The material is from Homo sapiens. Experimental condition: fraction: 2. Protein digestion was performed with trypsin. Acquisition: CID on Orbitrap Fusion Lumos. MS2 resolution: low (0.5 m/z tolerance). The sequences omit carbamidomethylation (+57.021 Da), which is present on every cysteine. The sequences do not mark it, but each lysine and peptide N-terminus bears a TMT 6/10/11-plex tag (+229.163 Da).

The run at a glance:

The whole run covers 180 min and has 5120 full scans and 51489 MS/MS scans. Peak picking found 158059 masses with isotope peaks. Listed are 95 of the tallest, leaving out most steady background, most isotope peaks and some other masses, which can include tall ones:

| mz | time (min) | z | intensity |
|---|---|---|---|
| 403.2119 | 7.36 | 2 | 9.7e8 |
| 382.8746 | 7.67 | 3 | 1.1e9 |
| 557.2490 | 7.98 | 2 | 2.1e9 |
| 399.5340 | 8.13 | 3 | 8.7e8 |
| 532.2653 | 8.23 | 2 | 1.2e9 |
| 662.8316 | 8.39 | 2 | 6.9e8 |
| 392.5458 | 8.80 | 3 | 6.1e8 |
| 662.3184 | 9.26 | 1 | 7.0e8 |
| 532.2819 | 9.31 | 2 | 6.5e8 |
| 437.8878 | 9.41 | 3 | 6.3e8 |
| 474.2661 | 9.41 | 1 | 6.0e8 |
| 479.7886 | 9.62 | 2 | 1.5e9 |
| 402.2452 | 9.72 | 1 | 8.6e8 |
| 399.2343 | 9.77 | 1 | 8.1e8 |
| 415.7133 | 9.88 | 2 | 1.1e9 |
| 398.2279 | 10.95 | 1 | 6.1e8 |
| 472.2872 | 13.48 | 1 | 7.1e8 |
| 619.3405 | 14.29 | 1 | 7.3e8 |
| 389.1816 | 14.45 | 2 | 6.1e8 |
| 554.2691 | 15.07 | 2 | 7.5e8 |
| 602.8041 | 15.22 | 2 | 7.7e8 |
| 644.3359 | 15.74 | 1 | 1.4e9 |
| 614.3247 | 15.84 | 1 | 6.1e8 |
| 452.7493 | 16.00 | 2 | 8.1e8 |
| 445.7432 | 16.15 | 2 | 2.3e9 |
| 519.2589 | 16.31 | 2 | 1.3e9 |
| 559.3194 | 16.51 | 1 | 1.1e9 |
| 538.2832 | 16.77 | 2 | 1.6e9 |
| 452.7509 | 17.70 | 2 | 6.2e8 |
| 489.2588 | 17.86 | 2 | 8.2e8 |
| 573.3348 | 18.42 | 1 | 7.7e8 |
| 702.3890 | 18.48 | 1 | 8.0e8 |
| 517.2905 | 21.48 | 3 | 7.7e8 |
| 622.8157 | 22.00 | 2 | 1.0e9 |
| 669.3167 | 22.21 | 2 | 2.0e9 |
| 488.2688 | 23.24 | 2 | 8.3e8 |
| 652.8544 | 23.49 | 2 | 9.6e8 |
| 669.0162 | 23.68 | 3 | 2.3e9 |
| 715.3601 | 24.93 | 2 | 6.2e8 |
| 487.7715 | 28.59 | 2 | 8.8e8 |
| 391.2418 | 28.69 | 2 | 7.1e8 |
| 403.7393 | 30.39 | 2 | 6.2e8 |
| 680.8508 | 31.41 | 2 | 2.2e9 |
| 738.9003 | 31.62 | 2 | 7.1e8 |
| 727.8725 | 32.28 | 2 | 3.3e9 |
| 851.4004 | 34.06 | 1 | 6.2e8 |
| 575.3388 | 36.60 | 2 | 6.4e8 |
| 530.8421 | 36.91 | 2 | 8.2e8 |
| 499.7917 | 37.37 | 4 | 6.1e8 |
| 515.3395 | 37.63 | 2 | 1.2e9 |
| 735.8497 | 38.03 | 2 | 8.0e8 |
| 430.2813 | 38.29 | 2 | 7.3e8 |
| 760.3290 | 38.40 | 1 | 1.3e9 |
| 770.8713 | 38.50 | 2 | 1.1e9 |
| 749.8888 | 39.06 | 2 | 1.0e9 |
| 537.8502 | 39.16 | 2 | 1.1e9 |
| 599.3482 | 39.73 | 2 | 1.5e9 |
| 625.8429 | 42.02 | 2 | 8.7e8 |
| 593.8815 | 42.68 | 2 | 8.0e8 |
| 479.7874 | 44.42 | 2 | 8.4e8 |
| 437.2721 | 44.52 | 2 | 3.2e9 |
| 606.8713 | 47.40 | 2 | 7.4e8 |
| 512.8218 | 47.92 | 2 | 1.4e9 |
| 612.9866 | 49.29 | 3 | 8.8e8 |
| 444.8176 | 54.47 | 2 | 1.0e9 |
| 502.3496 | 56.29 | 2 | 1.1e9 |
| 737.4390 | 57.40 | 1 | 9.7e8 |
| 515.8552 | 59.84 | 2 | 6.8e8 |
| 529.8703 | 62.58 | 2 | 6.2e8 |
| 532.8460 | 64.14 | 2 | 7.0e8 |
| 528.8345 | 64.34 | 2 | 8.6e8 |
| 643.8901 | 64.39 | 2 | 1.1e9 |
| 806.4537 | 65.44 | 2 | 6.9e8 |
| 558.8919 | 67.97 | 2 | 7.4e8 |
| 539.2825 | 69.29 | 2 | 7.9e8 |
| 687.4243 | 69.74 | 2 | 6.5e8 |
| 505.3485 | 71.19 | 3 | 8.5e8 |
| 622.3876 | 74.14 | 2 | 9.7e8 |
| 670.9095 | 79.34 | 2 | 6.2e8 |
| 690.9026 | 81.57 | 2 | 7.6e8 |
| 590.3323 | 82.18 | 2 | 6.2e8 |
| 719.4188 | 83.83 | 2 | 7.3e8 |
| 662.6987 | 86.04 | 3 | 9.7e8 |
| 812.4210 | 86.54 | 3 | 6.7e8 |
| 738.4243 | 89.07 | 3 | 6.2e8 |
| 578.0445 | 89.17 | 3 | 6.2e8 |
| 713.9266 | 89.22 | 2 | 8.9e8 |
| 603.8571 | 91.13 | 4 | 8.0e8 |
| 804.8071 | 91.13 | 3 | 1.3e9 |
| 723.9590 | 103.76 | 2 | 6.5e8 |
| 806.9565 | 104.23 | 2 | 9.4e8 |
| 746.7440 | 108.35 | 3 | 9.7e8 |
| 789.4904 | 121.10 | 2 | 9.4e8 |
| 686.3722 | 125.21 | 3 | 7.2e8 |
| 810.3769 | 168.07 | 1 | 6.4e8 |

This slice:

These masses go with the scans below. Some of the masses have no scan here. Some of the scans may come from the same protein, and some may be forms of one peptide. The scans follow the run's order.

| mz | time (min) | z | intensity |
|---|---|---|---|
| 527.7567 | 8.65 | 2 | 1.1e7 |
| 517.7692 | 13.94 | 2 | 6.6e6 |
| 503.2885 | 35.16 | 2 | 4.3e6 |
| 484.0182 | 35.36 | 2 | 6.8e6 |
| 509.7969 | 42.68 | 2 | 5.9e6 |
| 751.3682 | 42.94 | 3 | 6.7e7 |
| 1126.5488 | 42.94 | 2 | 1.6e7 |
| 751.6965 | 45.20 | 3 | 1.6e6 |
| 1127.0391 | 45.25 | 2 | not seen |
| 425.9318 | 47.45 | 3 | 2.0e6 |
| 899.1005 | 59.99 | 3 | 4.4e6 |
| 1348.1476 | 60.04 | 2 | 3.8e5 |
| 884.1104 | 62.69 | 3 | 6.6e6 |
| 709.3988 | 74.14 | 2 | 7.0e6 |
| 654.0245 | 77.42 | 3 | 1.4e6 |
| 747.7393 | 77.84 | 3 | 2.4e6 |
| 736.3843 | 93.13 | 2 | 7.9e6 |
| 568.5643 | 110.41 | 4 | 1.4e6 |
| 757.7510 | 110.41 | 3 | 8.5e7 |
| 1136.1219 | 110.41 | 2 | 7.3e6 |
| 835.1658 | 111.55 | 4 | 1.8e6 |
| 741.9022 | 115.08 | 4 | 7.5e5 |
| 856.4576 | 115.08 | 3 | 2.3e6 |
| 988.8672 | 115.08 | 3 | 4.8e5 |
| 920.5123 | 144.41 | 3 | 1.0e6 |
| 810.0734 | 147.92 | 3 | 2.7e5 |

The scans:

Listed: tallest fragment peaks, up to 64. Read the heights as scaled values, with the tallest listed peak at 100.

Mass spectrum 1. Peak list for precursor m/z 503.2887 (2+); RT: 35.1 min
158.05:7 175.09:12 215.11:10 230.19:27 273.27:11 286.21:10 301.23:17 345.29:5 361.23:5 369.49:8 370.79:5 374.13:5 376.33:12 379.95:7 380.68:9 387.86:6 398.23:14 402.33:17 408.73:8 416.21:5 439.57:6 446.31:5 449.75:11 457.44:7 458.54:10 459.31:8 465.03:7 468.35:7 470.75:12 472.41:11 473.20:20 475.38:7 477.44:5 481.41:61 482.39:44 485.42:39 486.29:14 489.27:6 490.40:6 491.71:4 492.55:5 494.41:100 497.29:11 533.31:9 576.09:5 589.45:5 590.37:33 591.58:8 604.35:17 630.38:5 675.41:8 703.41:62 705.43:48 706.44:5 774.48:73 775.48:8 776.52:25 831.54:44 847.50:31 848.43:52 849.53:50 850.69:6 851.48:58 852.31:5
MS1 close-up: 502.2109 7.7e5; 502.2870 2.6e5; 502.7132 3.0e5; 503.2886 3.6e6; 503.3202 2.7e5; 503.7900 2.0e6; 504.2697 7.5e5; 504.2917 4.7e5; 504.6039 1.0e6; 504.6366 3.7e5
Top hit: ATMGLAGR
Assignment confidence: 99%
Other possibilities: -
From: Alpha-1,3/1,6-mannosyltransferase ALG2 (ALG2, Q9H553)
Fragment annotation:
175.09 y1
416.21 y4
473.20 y5
604.35 y6
705.43 y7
301.23 b1
402.33 b2
533.31 b3
590.37 b4
703.41 b5
774.48 b6
831.54 b7
158.05 y1-NH3
215.11 y2-NH3
286.21 y3-NH3
398.23 y4-H2O
273.27 a1
675.41 a5
494.41 p-H2O^2
706.44 y7 iso1
775.48 b6 iso1

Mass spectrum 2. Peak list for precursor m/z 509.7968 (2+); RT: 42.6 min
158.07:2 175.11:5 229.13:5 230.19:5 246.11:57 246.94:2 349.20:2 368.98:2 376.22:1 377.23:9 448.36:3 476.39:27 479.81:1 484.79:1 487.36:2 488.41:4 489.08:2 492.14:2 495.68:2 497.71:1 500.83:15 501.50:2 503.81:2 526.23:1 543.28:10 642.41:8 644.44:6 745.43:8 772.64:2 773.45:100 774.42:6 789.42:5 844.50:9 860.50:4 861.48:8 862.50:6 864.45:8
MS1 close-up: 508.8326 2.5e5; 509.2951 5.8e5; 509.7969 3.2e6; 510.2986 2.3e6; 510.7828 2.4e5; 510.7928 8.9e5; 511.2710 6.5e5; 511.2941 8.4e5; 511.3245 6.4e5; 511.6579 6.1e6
Top hit: FVPAEAR
Assignment confidence: 95%
Other possibilities: -
From: Large subunit GTPase 1 homolog (LSG1, Q9H089)
Fragment annotation:
175.11 y1
246.11 y2
543.28 y5
642.41 y6
377.23 b1
476.39 b2
644.44 b4
773.45 b5
844.50 b6
158.07 y1-NH3
229.13 y2-NH3
448.36 a2
745.43 a5
500.83 p-H2O^2
774.42 b5 iso1

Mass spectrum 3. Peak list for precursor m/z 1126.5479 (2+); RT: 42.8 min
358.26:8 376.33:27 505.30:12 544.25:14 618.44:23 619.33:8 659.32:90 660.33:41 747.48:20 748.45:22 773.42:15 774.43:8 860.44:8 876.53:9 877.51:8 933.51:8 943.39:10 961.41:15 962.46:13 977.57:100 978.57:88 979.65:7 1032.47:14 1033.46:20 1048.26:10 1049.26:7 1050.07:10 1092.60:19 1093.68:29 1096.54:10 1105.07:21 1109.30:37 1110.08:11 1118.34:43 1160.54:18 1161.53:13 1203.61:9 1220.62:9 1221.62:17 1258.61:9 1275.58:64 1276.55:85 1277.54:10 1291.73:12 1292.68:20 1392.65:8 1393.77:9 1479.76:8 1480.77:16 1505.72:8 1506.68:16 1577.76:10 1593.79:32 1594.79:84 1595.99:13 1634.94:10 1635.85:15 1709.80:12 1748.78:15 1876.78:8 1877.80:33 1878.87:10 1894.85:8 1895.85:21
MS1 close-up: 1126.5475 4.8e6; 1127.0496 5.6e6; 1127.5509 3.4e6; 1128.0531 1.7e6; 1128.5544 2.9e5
Top hit: QGEDNSTAQDTEELEK
Assignment confidence: 99%
Other possibilities: -
From: Protein LYRIC (MTDH, Q86UE4)
Fragment annotation:
376.33 y1
505.30 y2
618.44 y3
747.48 y4
876.53 y5
977.57 y6
1092.60 y7
1220.62 y8
1291.73 y9
1392.65 y10
1479.76 y11
1593.79 y12
1894.85 y15
358.26 b1
544.25 b3
659.32 b4
773.42 b5
860.44 b6
961.41 b7
1032.47 b8
1160.54 b9
1275.58 b10
1505.72 b12
1876.78 b15
1203.61 y8-NH3
943.39 b7-H2O
1258.61 b10-NH3
933.51 a7
619.33 y3 iso1
660.33 b4 iso1
774.43 b5 iso1
1161.53 b9 iso1
1393.77 y10 iso1

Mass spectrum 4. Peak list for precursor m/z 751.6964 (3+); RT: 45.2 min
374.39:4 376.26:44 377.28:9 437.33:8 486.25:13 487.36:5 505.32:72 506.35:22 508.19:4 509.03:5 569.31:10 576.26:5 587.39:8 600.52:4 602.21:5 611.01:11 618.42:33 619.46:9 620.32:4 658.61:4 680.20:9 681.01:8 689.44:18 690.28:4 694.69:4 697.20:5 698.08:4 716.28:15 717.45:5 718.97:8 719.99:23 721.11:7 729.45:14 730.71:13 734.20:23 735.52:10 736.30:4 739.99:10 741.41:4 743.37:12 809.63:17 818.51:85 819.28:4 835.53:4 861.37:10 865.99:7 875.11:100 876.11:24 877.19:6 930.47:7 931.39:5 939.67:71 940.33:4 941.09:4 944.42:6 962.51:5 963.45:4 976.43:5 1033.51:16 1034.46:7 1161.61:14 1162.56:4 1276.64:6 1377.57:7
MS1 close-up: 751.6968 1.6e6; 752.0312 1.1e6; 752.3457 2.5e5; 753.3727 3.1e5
Compared with scan 3, the neutral mass is about 0.99 Da heavier. Recurring here: that scan's y1, y2 and y3.
Top hit: Q(deam)GEDNSTAQDTEELEK
Assignment confidence: 65%
Other possibilities: QGEDN(deam)STAQDTEELEK [30%]
The doubt is over which residue is modified.
From: Protein LYRIC (MTDH, Q86UE4)
Fragment annotation for the leading candidate:
376.26 y1
505.32 y2
618.42 y3
374.39 y4^2
611.01 y8^2
861.37 b6
962.51 b7
1033.51 b8
1161.61 b9
1276.64 b10
1377.57 b11
689.44 b11^2
818.51 b13^2
875.11 b14^2
939.67 b15^2
729.45 y4-H2O
944.42 b7-H2O
508.19 b8-H2O^2
680.20 b11-H2O^2
809.63 b13-H2O^2
865.99 b14-H2O^2
930.47 b15-H2O^2
377.28 y1 iso1
506.35 y2 iso1
619.46 y3 iso1
963.45 b7 iso1
1034.46 b8 iso1
1162.56 b9 iso1

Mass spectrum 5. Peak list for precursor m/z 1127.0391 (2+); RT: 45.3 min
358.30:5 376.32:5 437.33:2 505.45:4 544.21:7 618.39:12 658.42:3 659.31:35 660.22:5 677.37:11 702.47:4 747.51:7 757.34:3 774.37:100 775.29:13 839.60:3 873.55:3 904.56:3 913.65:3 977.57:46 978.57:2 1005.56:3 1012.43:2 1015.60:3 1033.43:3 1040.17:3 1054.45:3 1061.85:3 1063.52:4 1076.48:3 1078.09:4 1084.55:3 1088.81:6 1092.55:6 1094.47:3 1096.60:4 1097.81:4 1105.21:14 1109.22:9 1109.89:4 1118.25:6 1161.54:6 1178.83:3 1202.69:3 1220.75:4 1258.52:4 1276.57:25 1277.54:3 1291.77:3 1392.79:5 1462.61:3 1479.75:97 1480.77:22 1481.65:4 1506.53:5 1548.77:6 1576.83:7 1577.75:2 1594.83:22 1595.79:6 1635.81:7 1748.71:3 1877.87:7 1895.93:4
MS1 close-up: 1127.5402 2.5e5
Compared with scan 3, this peptide measures about 0.98 Da heavier. Shared peaks include that scan's y3, y4, y6, y7, y8, y9, y10 and y11.
Top hit: QGEDN(deam)STAQDTEELEK
Assignment confidence: 99%
Other possibilities: -
From: Protein LYRIC (MTDH, Q86UE4)
Fragment annotation:
376.32 y1
505.45 y2
618.39 y3
747.51 y4
977.57 y6
1092.55 y7
1220.75 y8
1291.77 y9
1392.79 y10
1479.75 y11
1594.83 y12
1895.93 y15
544.21 b3
659.31 b4
774.37 b5
1033.43 b8
1161.54 b9
1276.57 b10
1506.53 b12
1635.81 b13
1748.71 b14
1202.69 y8-H2O
1576.83 y12-H2O
757.34 b5-NH3
1015.60 b8-H2O
1258.52 b10-H2O
1005.56 a8
1118.25 p-H2O^2
660.22 b4 iso1
775.29 b5 iso1
978.57 y6 iso1
1277.54 b10 iso1
1480.77 y11 iso1
1595.79 y12 iso1

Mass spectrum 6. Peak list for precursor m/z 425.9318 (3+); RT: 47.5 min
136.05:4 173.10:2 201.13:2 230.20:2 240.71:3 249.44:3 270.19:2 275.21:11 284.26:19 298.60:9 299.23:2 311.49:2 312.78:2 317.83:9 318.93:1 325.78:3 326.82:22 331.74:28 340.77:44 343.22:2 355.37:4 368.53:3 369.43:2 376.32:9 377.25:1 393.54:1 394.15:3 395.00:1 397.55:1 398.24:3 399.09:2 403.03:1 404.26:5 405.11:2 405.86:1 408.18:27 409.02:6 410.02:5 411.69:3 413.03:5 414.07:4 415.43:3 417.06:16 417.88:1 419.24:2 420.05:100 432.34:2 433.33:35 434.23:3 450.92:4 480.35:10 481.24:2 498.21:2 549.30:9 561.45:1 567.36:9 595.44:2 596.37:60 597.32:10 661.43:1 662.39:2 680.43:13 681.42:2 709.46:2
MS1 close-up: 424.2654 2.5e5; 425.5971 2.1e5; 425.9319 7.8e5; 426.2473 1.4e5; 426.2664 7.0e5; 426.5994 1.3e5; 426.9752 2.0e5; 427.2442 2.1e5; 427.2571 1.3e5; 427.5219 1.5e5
Top hit: IHSLYGK
Assignment confidence: 99%
Other possibilities: -
From: Nuclear exosome regulator NRDE2 (NRDE2, Q9H7Z3)
Fragment annotation:
376.32 y1
433.33 y2
596.37 y3
709.46 y4
355.37 y4^2
480.35 b2
240.71 b2^2
567.36 b3
284.26 b3^2
680.43 b4
340.77 b4^2
450.92 b6^2
549.30 b3-H2O
662.39 b4-H2O
331.74 b4-H2O^2
420.05 p-H2O^3
136.05 imm(Y)
377.25 y1 iso1
434.23 y2 iso1
481.24 b2 iso1
597.32 y3 iso1
681.42 b4 iso1

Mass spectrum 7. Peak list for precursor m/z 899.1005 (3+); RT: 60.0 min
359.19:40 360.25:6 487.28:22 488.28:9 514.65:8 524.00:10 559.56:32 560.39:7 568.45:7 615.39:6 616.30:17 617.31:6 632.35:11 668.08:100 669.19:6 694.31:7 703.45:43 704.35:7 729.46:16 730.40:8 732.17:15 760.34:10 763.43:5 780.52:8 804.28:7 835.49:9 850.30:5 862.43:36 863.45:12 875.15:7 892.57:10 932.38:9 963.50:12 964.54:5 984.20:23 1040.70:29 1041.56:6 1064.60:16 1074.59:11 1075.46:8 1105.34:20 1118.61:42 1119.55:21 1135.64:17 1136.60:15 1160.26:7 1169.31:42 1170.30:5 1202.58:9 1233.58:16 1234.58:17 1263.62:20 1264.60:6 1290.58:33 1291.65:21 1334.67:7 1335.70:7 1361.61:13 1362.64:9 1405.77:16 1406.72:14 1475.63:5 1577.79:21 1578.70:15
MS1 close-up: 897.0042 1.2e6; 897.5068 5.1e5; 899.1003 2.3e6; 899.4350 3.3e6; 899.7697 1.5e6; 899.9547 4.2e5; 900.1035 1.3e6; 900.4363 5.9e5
Top hit: ESETSVTTAQAAGDPEYLEQPSR
Assignment confidence: 99%
Other possibilities: -
From: Ubiquitin carboxyl-terminal hydrolase 25 (USP25, Q9UHP3)
Fragment annotation:
487.28 y4
616.30 y5
729.46 y6
892.57 y7
1118.61 y9
1233.58 y10
1290.58 y11
1361.61 y12
763.43 b5
862.43 b6
963.50 b7
1064.60 b8
1135.64 b9
1263.62 b10
632.35 b10^2
1334.67 b11
668.08 b11^2
1405.77 b12
703.45 b12^2
732.17 b13^2
1577.79 b14
984.20 b17^2
1040.70 b18^2
1105.34 b19^2
694.31 b12-H2O^2
780.52 b14-H2O^2
359.19 y3 or b1
1169.31 b20^2 or y22^2
488.28 y4 iso1
730.40 y6 iso1
863.45 b6 iso1
964.54 b7 iso1
1119.55 y9 iso1
1136.60 b9 iso1
1264.60 b10 iso1
1291.65 y11 iso1
1335.70 b11 iso1
1362.64 y12 iso1
1406.72 b12 iso1
1578.70 b14 iso1

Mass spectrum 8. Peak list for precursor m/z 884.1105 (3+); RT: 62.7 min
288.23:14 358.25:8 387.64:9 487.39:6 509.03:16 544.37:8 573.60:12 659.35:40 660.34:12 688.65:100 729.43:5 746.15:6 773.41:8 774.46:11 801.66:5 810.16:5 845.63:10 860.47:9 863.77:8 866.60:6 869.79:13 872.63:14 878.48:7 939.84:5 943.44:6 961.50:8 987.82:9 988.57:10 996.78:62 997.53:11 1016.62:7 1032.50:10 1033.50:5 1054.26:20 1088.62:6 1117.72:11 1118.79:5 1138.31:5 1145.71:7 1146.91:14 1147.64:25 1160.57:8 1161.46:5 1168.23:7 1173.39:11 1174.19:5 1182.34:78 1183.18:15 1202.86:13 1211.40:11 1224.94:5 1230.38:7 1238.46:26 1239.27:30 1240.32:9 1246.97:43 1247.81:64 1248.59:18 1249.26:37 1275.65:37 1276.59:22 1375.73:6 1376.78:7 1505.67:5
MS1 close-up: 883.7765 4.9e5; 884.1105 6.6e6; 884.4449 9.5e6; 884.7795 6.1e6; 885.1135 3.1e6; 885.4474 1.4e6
Compared with scan 3, this peptide measures about 398.23 Da heavier. Recurring here: scan 3's b4, b5, b6, b7, b8, b9, b10 and b12. Shifted by that mass: that scan's y1 to 774.46 (y4 here), y3 to 1016.62 (y6 here), y4 to 1145.71 (y7 here), y6 to 1375.73 (y9 here).
Top hit: QGEDNSTAQDTEELEKEIR
Assignment confidence: 99%
Other possibilities: -
From: Protein LYRIC (MTDH, Q86UE4)
Fragment annotation:
288.23 y2
774.46 y4
1016.62 y6
509.03 y6^2
1145.71 y7
573.60 y7^2
1375.73 y9
688.65 y9^2
810.16 y11^2
845.63 y12^2
939.84 y14^2
996.78 y15^2
1054.26 y16^2
1146.91 y18^2
358.25 b1
544.37 b3
659.35 b4
773.41 b5
860.47 b6
961.50 b7
1032.50 b8
1160.57 b9
1275.65 b10
1376.78 b11
1505.67 b12
1117.72 b16^2
1182.34 b17^2
1238.46 b18^2
1138.31 y18-H2O^2
943.44 b7-H2O
878.48 p-H2O^3
660.34 b4 iso1
1033.50 b8 iso1
1161.46 b9 iso1
1276.59 b10 iso1

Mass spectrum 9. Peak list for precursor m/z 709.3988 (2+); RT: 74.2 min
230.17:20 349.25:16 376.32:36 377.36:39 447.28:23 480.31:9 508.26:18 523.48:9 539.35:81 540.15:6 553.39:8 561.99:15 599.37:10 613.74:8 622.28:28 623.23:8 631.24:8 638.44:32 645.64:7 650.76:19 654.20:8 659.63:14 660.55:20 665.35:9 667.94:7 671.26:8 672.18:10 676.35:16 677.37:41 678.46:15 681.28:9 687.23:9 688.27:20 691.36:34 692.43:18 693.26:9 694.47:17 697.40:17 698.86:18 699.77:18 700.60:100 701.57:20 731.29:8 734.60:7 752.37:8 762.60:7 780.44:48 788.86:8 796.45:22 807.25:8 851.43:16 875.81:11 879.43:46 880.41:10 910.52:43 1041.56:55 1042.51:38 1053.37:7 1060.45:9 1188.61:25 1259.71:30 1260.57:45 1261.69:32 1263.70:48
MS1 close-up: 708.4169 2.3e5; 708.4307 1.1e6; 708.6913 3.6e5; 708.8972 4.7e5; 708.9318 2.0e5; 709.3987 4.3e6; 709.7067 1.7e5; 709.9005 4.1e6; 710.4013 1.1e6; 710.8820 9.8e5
Top hit: FMNSAVYK
Assignment confidence: 99%
Other possibilities: -
From: Regulator of G-protein signaling 20 (RGS20, O76081)
Fragment annotation:
376.32 y1
539.35 y2
638.44 y3
796.45 y5
910.52 y6
1041.56 y7
377.36 b1
508.26 b2
622.28 b3
780.44 b5
879.43 b6
691.36 b4-H2O
349.25 a1
480.31 a2
752.37 a5
851.43 a6
700.60 p-H2O^2
623.23 b3 iso1
880.41 b6 iso1

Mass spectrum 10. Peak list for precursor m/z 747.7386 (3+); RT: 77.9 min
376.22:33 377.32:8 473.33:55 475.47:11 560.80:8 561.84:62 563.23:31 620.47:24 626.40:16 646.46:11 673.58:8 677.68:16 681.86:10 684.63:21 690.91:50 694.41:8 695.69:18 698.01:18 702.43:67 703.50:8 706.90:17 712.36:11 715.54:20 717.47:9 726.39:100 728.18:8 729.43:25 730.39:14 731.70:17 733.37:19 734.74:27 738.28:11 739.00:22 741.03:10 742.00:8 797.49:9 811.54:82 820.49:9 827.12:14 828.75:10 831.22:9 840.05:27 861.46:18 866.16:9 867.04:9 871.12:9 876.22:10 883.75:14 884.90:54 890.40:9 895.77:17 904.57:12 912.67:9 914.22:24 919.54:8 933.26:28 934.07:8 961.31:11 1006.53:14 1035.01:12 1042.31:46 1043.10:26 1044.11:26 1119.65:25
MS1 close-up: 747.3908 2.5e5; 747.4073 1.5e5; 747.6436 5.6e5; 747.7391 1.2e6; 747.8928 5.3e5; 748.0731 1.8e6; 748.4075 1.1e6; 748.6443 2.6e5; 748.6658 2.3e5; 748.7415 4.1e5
Top hit: SMDKSDEELQFPK
Assignment confidence: 99%
Other possibilities: -
From: Protein spire homolog 1 (SPIRE1, Q08AE8)
Fragment annotation:
376.22 y1
473.33 y2
620.47 y3
861.46 y5
1119.65 y7
840.05 y10^2
563.23 b3
561.84 b6^2
626.40 b7^2
690.91 b8^2
811.54 b10^2
884.90 b11^2
377.32 y1 iso1

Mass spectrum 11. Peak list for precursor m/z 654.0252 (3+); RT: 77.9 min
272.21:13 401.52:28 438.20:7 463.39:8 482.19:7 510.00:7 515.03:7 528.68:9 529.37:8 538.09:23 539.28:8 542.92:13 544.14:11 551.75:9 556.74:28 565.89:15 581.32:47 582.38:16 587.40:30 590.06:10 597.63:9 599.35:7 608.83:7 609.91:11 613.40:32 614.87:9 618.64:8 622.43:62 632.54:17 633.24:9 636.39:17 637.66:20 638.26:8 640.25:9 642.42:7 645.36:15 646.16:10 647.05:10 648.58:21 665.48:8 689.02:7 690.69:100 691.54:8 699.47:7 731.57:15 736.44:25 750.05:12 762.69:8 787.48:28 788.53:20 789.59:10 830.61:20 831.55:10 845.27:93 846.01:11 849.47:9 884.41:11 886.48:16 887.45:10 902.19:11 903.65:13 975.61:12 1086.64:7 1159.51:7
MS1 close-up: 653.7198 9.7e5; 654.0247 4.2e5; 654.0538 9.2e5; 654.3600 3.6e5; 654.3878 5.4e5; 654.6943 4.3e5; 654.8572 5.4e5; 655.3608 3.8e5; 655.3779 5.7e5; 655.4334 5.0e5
Top hit: DHVPPVSLVCQNIPR
Assignment confidence: 99%
Other possibilities: -
From: Large subunit GTPase 1 homolog (LSG1, Q9H089)
Fragment annotation:
272.21 y2
787.48 y6
886.48 y7
1086.64 y9
690.69 y12^2
482.19 b2
581.32 b3
538.09 b8^2
587.40 b9^2
731.57 b11^2
845.27 b13^2
582.38 b3 iso1
887.45 y7 iso1

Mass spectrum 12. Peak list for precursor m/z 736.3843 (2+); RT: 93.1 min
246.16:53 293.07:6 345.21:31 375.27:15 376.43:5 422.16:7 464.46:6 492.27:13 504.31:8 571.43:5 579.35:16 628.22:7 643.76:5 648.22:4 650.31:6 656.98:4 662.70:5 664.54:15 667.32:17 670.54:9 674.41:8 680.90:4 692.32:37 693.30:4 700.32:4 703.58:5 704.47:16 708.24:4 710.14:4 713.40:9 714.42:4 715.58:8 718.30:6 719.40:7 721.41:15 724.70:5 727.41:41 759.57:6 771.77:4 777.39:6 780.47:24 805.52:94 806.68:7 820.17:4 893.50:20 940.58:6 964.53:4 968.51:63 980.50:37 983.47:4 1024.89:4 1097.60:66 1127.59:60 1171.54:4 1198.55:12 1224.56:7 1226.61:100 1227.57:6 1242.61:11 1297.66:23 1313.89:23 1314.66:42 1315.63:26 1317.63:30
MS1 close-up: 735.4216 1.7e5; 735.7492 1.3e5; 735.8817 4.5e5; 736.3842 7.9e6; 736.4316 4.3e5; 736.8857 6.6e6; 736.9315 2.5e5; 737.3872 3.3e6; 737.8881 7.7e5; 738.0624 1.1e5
Top hit: DFSLLYEEAR
Assignment confidence: 99%
Other possibilities: -
From: BTB/POZ domain-containing protein KCTD15 (KCTD15, Q96SI1)
Fragment annotation:
246.16 y2
375.27 y3
504.31 y4
667.32 y5
780.47 y6
893.50 y7
980.50 y8
1127.59 y9
345.21 b1
492.27 b2
579.35 b3
692.32 b4
805.52 b5
968.51 b6
1097.60 b7
1226.61 b8
1297.66 b9
650.31 y5-NH3
674.41 b4-H2O
664.54 a4
940.58 a6
1198.55 a8
727.41 p-H2O^2
376.43 y3 iso1
693.30 b4 iso1
806.68 b5 iso1
1227.57 b8 iso1

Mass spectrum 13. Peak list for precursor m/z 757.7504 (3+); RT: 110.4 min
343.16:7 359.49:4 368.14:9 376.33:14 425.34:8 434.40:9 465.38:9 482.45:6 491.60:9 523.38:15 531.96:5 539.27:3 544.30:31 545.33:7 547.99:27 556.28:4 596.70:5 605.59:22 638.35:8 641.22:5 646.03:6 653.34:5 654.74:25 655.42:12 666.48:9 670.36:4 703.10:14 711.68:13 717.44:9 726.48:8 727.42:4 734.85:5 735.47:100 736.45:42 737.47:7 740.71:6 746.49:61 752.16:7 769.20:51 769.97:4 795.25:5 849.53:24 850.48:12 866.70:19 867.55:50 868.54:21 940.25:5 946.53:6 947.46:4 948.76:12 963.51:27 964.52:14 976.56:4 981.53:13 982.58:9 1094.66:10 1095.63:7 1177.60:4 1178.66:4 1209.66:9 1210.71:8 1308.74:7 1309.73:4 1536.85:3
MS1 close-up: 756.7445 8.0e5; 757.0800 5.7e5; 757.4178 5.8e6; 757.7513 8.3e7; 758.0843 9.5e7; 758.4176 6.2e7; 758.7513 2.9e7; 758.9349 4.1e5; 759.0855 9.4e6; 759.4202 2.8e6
Top hit: NAEPLINLDVNNPDFK
Assignment confidence: 99%
Other possibilities: -
From: RNA transcription, translation and transport factor protein (RTRAF, Q9Y224)
Fragment annotation:
376.33 y1
523.38 y2
638.35 y3
735.47 y4
368.14 y4^2
849.53 y5
425.34 y5^2
963.51 y6
482.45 y6^2
531.96 y7^2
1177.60 y8
544.30 b3
867.55 b6
434.40 b6^2
981.53 b7
1094.66 b8
547.99 b8^2
1209.66 b9
605.59 b9^2
1308.74 b10
654.74 b10^2
1536.85 b12
769.20 b12^2
948.76 b15^2
717.44 y4-H2O
946.53 y6-NH3
726.48 a5
703.10 y10^2 or b11-H2O^2
545.33 b3 iso1
736.45 y4 iso1
868.54 b6 iso1
947.46 y6-NH3 iso1
982.58 b7 iso1
1095.63 b8 iso1
1178.66 y8 iso1
1210.71 b9 iso1
1309.73 b10 iso1

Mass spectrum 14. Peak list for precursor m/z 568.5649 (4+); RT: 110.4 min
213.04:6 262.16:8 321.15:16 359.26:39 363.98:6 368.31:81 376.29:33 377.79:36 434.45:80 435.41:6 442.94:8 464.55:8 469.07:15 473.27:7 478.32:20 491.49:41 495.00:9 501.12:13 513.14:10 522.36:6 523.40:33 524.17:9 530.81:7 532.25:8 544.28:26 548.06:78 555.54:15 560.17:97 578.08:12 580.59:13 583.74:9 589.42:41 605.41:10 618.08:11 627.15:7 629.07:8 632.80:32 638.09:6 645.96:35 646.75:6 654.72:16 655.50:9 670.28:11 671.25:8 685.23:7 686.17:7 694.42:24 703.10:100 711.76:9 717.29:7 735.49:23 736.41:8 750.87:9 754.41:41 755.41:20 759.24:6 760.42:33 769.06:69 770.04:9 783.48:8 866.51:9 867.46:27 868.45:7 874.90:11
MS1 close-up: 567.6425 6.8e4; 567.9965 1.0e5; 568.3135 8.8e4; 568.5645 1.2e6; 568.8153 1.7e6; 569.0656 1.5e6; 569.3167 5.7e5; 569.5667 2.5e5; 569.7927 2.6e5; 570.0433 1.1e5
The same neutral mass as scan 13, in a different charge state and at about the same time. Shared peaks include scan 13's b6, b8^2, b9^2, b12^2, y1, y2, y4 and y4^2.
Top hit: NAEPLINLDVNNPDFK
Assignment confidence: 99%
Other possibilities: -
From: RNA transcription, translation and transport factor protein (RTRAF, Q9Y224)
Fragment annotation:
376.29 y1
523.40 y2
262.16 y2^2
735.49 y4
368.31 y4^2
589.42 y8^2
645.96 y9^2
703.10 y10^2
544.28 b3
754.41 b5
867.46 b6
548.06 b8^2
605.41 b9^2
711.76 b11^2
769.06 b12^2
874.90 b14^2
755.41 b5 iso1
868.45 b6 iso1

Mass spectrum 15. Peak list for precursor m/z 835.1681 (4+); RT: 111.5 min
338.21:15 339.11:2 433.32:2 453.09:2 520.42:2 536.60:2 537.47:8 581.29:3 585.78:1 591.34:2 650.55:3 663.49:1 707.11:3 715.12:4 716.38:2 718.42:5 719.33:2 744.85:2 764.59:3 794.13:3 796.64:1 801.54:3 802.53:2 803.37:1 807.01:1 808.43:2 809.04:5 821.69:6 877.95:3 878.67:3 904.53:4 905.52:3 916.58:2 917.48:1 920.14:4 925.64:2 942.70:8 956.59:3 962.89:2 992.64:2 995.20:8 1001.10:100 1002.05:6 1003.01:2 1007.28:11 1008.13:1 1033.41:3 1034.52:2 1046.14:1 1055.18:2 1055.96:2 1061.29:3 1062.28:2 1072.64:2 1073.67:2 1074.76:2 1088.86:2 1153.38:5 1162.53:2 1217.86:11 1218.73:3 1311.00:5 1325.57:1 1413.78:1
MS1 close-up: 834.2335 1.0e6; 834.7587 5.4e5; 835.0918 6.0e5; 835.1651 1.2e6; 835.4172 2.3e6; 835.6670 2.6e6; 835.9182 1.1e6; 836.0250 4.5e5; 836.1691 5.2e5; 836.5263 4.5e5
Top hit: LEMIKPEEVNLEEYEEWHQDYR
Assignment confidence: 99%
Other possibilities: -
From: Ubiquitin carboxyl-terminal hydrolase 25 (USP25, Q9UHP3)
Fragment annotation:
338.21 y2
581.29 y4
718.42 y5
904.53 y6
1033.41 y7
537.47 b5^2
650.55 b7^2
715.12 b8^2
764.59 b9^2
821.69 b10^2
877.95 b11^2
942.70 b12^2
1007.28 b13^2
1088.86 b14^2
1153.38 b15^2
1217.86 b16^2
1311.00 b17^2
1001.10 b20^3
995.20 b20-H2O^3 or b20-NH3^3
719.33 y5 iso1
905.52 y6 iso1
1034.52 y7 iso1

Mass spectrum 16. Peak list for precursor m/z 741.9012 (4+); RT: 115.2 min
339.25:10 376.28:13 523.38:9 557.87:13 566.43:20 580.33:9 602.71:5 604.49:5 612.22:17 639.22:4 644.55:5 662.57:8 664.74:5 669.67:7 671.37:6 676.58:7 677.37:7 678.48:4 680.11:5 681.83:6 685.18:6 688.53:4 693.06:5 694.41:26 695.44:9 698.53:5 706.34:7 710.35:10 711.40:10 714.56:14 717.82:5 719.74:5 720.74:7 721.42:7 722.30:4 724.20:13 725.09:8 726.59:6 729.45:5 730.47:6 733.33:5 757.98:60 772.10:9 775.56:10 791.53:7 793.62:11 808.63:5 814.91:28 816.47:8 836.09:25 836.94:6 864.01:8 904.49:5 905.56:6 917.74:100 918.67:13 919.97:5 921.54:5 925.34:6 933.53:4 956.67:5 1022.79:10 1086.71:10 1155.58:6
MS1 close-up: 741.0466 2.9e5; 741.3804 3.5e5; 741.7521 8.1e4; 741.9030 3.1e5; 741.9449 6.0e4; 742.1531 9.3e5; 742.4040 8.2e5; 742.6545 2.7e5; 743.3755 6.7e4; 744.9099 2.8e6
Top hit: KFENTEMFGQYPLQVNGFK
Assignment confidence: 99%
Other possibilities: -
From: Ubiquitin carboxyl-terminal hydrolase 25 (USP25, Q9UHP3)
Fragment annotation:
376.28 y1
523.38 y2
580.33 y3
694.41 y4
793.62 y5
921.54 y6
566.43 y8^2
772.10 b9^2
836.09 b10^2
917.74 b11^2
1022.79 b13^2
1086.71 b14^2
775.56 y5-H2O
904.49 y6-NH3
695.44 y4 iso1

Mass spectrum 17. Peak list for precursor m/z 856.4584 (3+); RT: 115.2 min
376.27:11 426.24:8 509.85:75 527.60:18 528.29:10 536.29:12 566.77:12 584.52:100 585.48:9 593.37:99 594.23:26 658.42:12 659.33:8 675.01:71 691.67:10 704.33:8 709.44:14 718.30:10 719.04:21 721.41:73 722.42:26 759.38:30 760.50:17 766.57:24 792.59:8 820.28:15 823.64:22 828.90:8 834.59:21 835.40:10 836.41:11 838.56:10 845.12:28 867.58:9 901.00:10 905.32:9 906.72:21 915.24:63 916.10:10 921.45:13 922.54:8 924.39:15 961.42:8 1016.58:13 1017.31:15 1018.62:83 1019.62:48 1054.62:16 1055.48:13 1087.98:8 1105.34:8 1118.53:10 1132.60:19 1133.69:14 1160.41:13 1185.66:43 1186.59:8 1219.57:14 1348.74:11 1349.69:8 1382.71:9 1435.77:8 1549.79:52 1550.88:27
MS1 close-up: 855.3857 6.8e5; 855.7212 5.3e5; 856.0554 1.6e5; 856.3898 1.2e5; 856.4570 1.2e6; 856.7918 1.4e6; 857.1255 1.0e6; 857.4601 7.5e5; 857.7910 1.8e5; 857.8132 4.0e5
Top hit: ILAMTPESIYSNPSIQGCK
Assignment confidence: 99%
Other possibilities: -
From: Outer kinetochore KNL1 complex subunit KNL1 (KNL1, Q8NG31)
Fragment annotation:
376.27 y1
536.29 y2
593.37 y3
721.41 y4
834.59 y5
921.45 y6
1018.62 y7
509.85 y7^2
1132.60 y8
1219.57 y9
1382.71 y10
905.32 y14^2
658.42 b4
759.38 b5
1185.66 b9
1348.74 b10
675.01 b10^2
1435.77 b11
718.30 b11^2
1549.79 b12
867.58 b14^2
1016.58 b17^2
838.56 b6-H2O
1054.62 b8-H2O
584.52 b9-H2O^2
709.44 b11-H2O^2
766.57 b12-H2O^2
915.24 b15-H2O^2
594.23 y3 iso1
722.42 y4 iso1
760.50 b5 iso1
835.40 y5 iso1
922.54 y6 iso1
1019.62 y7 iso1
1055.48 b8-H2O iso1
1133.69 y8 iso1
1186.59 b9 iso1
1349.69 b10 iso1
1550.88 b12 iso1

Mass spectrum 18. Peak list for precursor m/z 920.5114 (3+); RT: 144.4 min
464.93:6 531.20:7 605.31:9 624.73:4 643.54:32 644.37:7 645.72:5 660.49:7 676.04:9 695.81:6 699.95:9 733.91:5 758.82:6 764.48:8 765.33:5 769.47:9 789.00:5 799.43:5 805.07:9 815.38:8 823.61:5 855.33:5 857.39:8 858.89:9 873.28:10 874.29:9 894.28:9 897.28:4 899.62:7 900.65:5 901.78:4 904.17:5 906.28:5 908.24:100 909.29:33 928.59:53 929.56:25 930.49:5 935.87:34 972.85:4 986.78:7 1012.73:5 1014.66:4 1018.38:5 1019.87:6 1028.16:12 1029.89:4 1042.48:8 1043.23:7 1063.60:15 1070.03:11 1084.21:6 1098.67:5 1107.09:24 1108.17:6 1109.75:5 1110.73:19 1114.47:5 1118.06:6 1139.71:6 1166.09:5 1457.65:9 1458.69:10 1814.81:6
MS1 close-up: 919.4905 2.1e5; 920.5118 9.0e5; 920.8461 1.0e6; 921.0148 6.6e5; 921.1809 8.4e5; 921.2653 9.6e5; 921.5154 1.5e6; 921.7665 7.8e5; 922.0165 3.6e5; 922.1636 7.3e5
Top hit: no confident match

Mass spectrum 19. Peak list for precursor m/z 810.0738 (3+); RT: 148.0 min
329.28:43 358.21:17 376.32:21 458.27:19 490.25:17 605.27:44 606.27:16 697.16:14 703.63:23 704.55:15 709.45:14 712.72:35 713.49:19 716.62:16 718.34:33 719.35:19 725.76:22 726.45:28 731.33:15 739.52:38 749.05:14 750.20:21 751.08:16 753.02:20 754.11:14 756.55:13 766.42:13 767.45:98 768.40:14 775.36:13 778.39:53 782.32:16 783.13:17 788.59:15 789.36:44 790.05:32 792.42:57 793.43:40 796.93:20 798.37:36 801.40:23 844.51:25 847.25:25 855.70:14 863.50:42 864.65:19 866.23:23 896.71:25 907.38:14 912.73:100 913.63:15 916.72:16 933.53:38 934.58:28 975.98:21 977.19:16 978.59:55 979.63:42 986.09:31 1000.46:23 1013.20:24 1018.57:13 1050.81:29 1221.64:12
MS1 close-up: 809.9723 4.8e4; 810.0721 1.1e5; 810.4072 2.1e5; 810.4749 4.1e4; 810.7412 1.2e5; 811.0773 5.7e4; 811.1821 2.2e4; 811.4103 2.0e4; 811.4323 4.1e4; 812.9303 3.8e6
Top hit: LFPYLDPFDSASQLM(ox)EPGR
Assignment confidence: 99%
Other possibilities: -
From: Iduronate 2-sulfatase (IDS, P22304)
Fragment annotation:
329.28 y3
458.27 y4
605.27 y5
718.34 y6
933.53 y8
725.76 y13^2
490.25 b2
863.50 b5
978.59 b6
712.72 b10^2
912.73 b14^2
986.09 b15^2
1050.81 b16^2
739.52 b11-H2O^2
783.13 b12-H2O^2 or y14^2
606.27 y5 iso1
719.35 y6 iso1
864.65 b5 iso1
934.58 y8 iso1
979.63 b6 iso1

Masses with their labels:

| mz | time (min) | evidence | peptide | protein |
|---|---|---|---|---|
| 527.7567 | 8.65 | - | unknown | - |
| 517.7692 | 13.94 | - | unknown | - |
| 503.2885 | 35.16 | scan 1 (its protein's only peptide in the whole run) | ATMGLAGR | ALG2 (rests on one peptide) |
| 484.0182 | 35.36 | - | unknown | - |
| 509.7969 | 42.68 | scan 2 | FVPAEAR | LSG1 |
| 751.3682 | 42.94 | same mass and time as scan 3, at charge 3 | QGEDNSTAQDTEELEK | MTDH |
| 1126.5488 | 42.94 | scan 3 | QGEDNSTAQDTEELEK | MTDH |
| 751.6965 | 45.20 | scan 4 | Q(deam)GEDNSTAQDTEELEK (site uncertain) | MTDH |
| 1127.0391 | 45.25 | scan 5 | QGEDN(deam)STAQDTEELEK | MTDH |
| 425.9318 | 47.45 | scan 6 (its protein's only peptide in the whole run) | IHSLYGK | NRDE2 (rests on one peptide) |
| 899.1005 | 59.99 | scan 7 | ESETSVTTAQAAGDPEYLEQPSR | USP25 |
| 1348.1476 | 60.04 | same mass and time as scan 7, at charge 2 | ESETSVTTAQAAGDPEYLEQPSR | USP25 |
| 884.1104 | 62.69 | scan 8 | QGEDNSTAQDTEELEKEIR | MTDH |
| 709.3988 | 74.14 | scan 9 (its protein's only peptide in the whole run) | FMNSAVYK | RGS20 (rests on one peptide) |
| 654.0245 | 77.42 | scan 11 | DHVPPVSLVCQNIPR | LSG1 |
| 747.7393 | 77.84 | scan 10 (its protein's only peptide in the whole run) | SMDKSDEELQFPK | SPIRE1 (rests on one peptide) |
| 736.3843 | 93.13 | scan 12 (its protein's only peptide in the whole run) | DFSLLYEEAR | KCTD15 (rests on one peptide) |
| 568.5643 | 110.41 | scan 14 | NAEPLINLDVNNPDFK | RTRAF |
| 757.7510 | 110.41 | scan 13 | NAEPLINLDVNNPDFK | RTRAF |
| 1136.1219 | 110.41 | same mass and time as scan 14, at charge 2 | NAEPLINLDVNNPDFK | RTRAF |
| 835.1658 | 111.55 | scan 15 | LEMIKPEEVNLEEYEEWHQDYR | USP25 |
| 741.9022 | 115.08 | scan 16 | KFENTEMFGQYPLQVNGFK | USP25 |
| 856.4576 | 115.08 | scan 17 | ILAMTPESIYSNPSIQGCK | KNL1 |
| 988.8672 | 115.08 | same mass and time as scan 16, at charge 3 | KFENTEMFGQYPLQVNGFK | USP25 |
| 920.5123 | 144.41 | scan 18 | unknown | - |
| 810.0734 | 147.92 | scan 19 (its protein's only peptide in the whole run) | LFPYLDPFDSASQLM(ox)EPGR | IDS (rests on one peptide) |

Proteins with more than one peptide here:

- Scans 2 and 11: 2 peptides of Large subunit GTPase 1 homolog (LSG1, Q9H089). These scans cover residues 82-88 and 466-480 of its 658 residues.
- Scans 3, 4, 5 and 8: 2 peptides of Protein LYRIC (MTDH, Q86UE4). These scans cover residues 452-470 of its 582 residues.
- Scans 7, 15 and 16: 3 peptides of Ubiquitin carboxyl-terminal hydrolase 25 (USP25, Q9UHP3). These scans cover residues 313-331, 724-746 and 851-872 of its 1055 residues.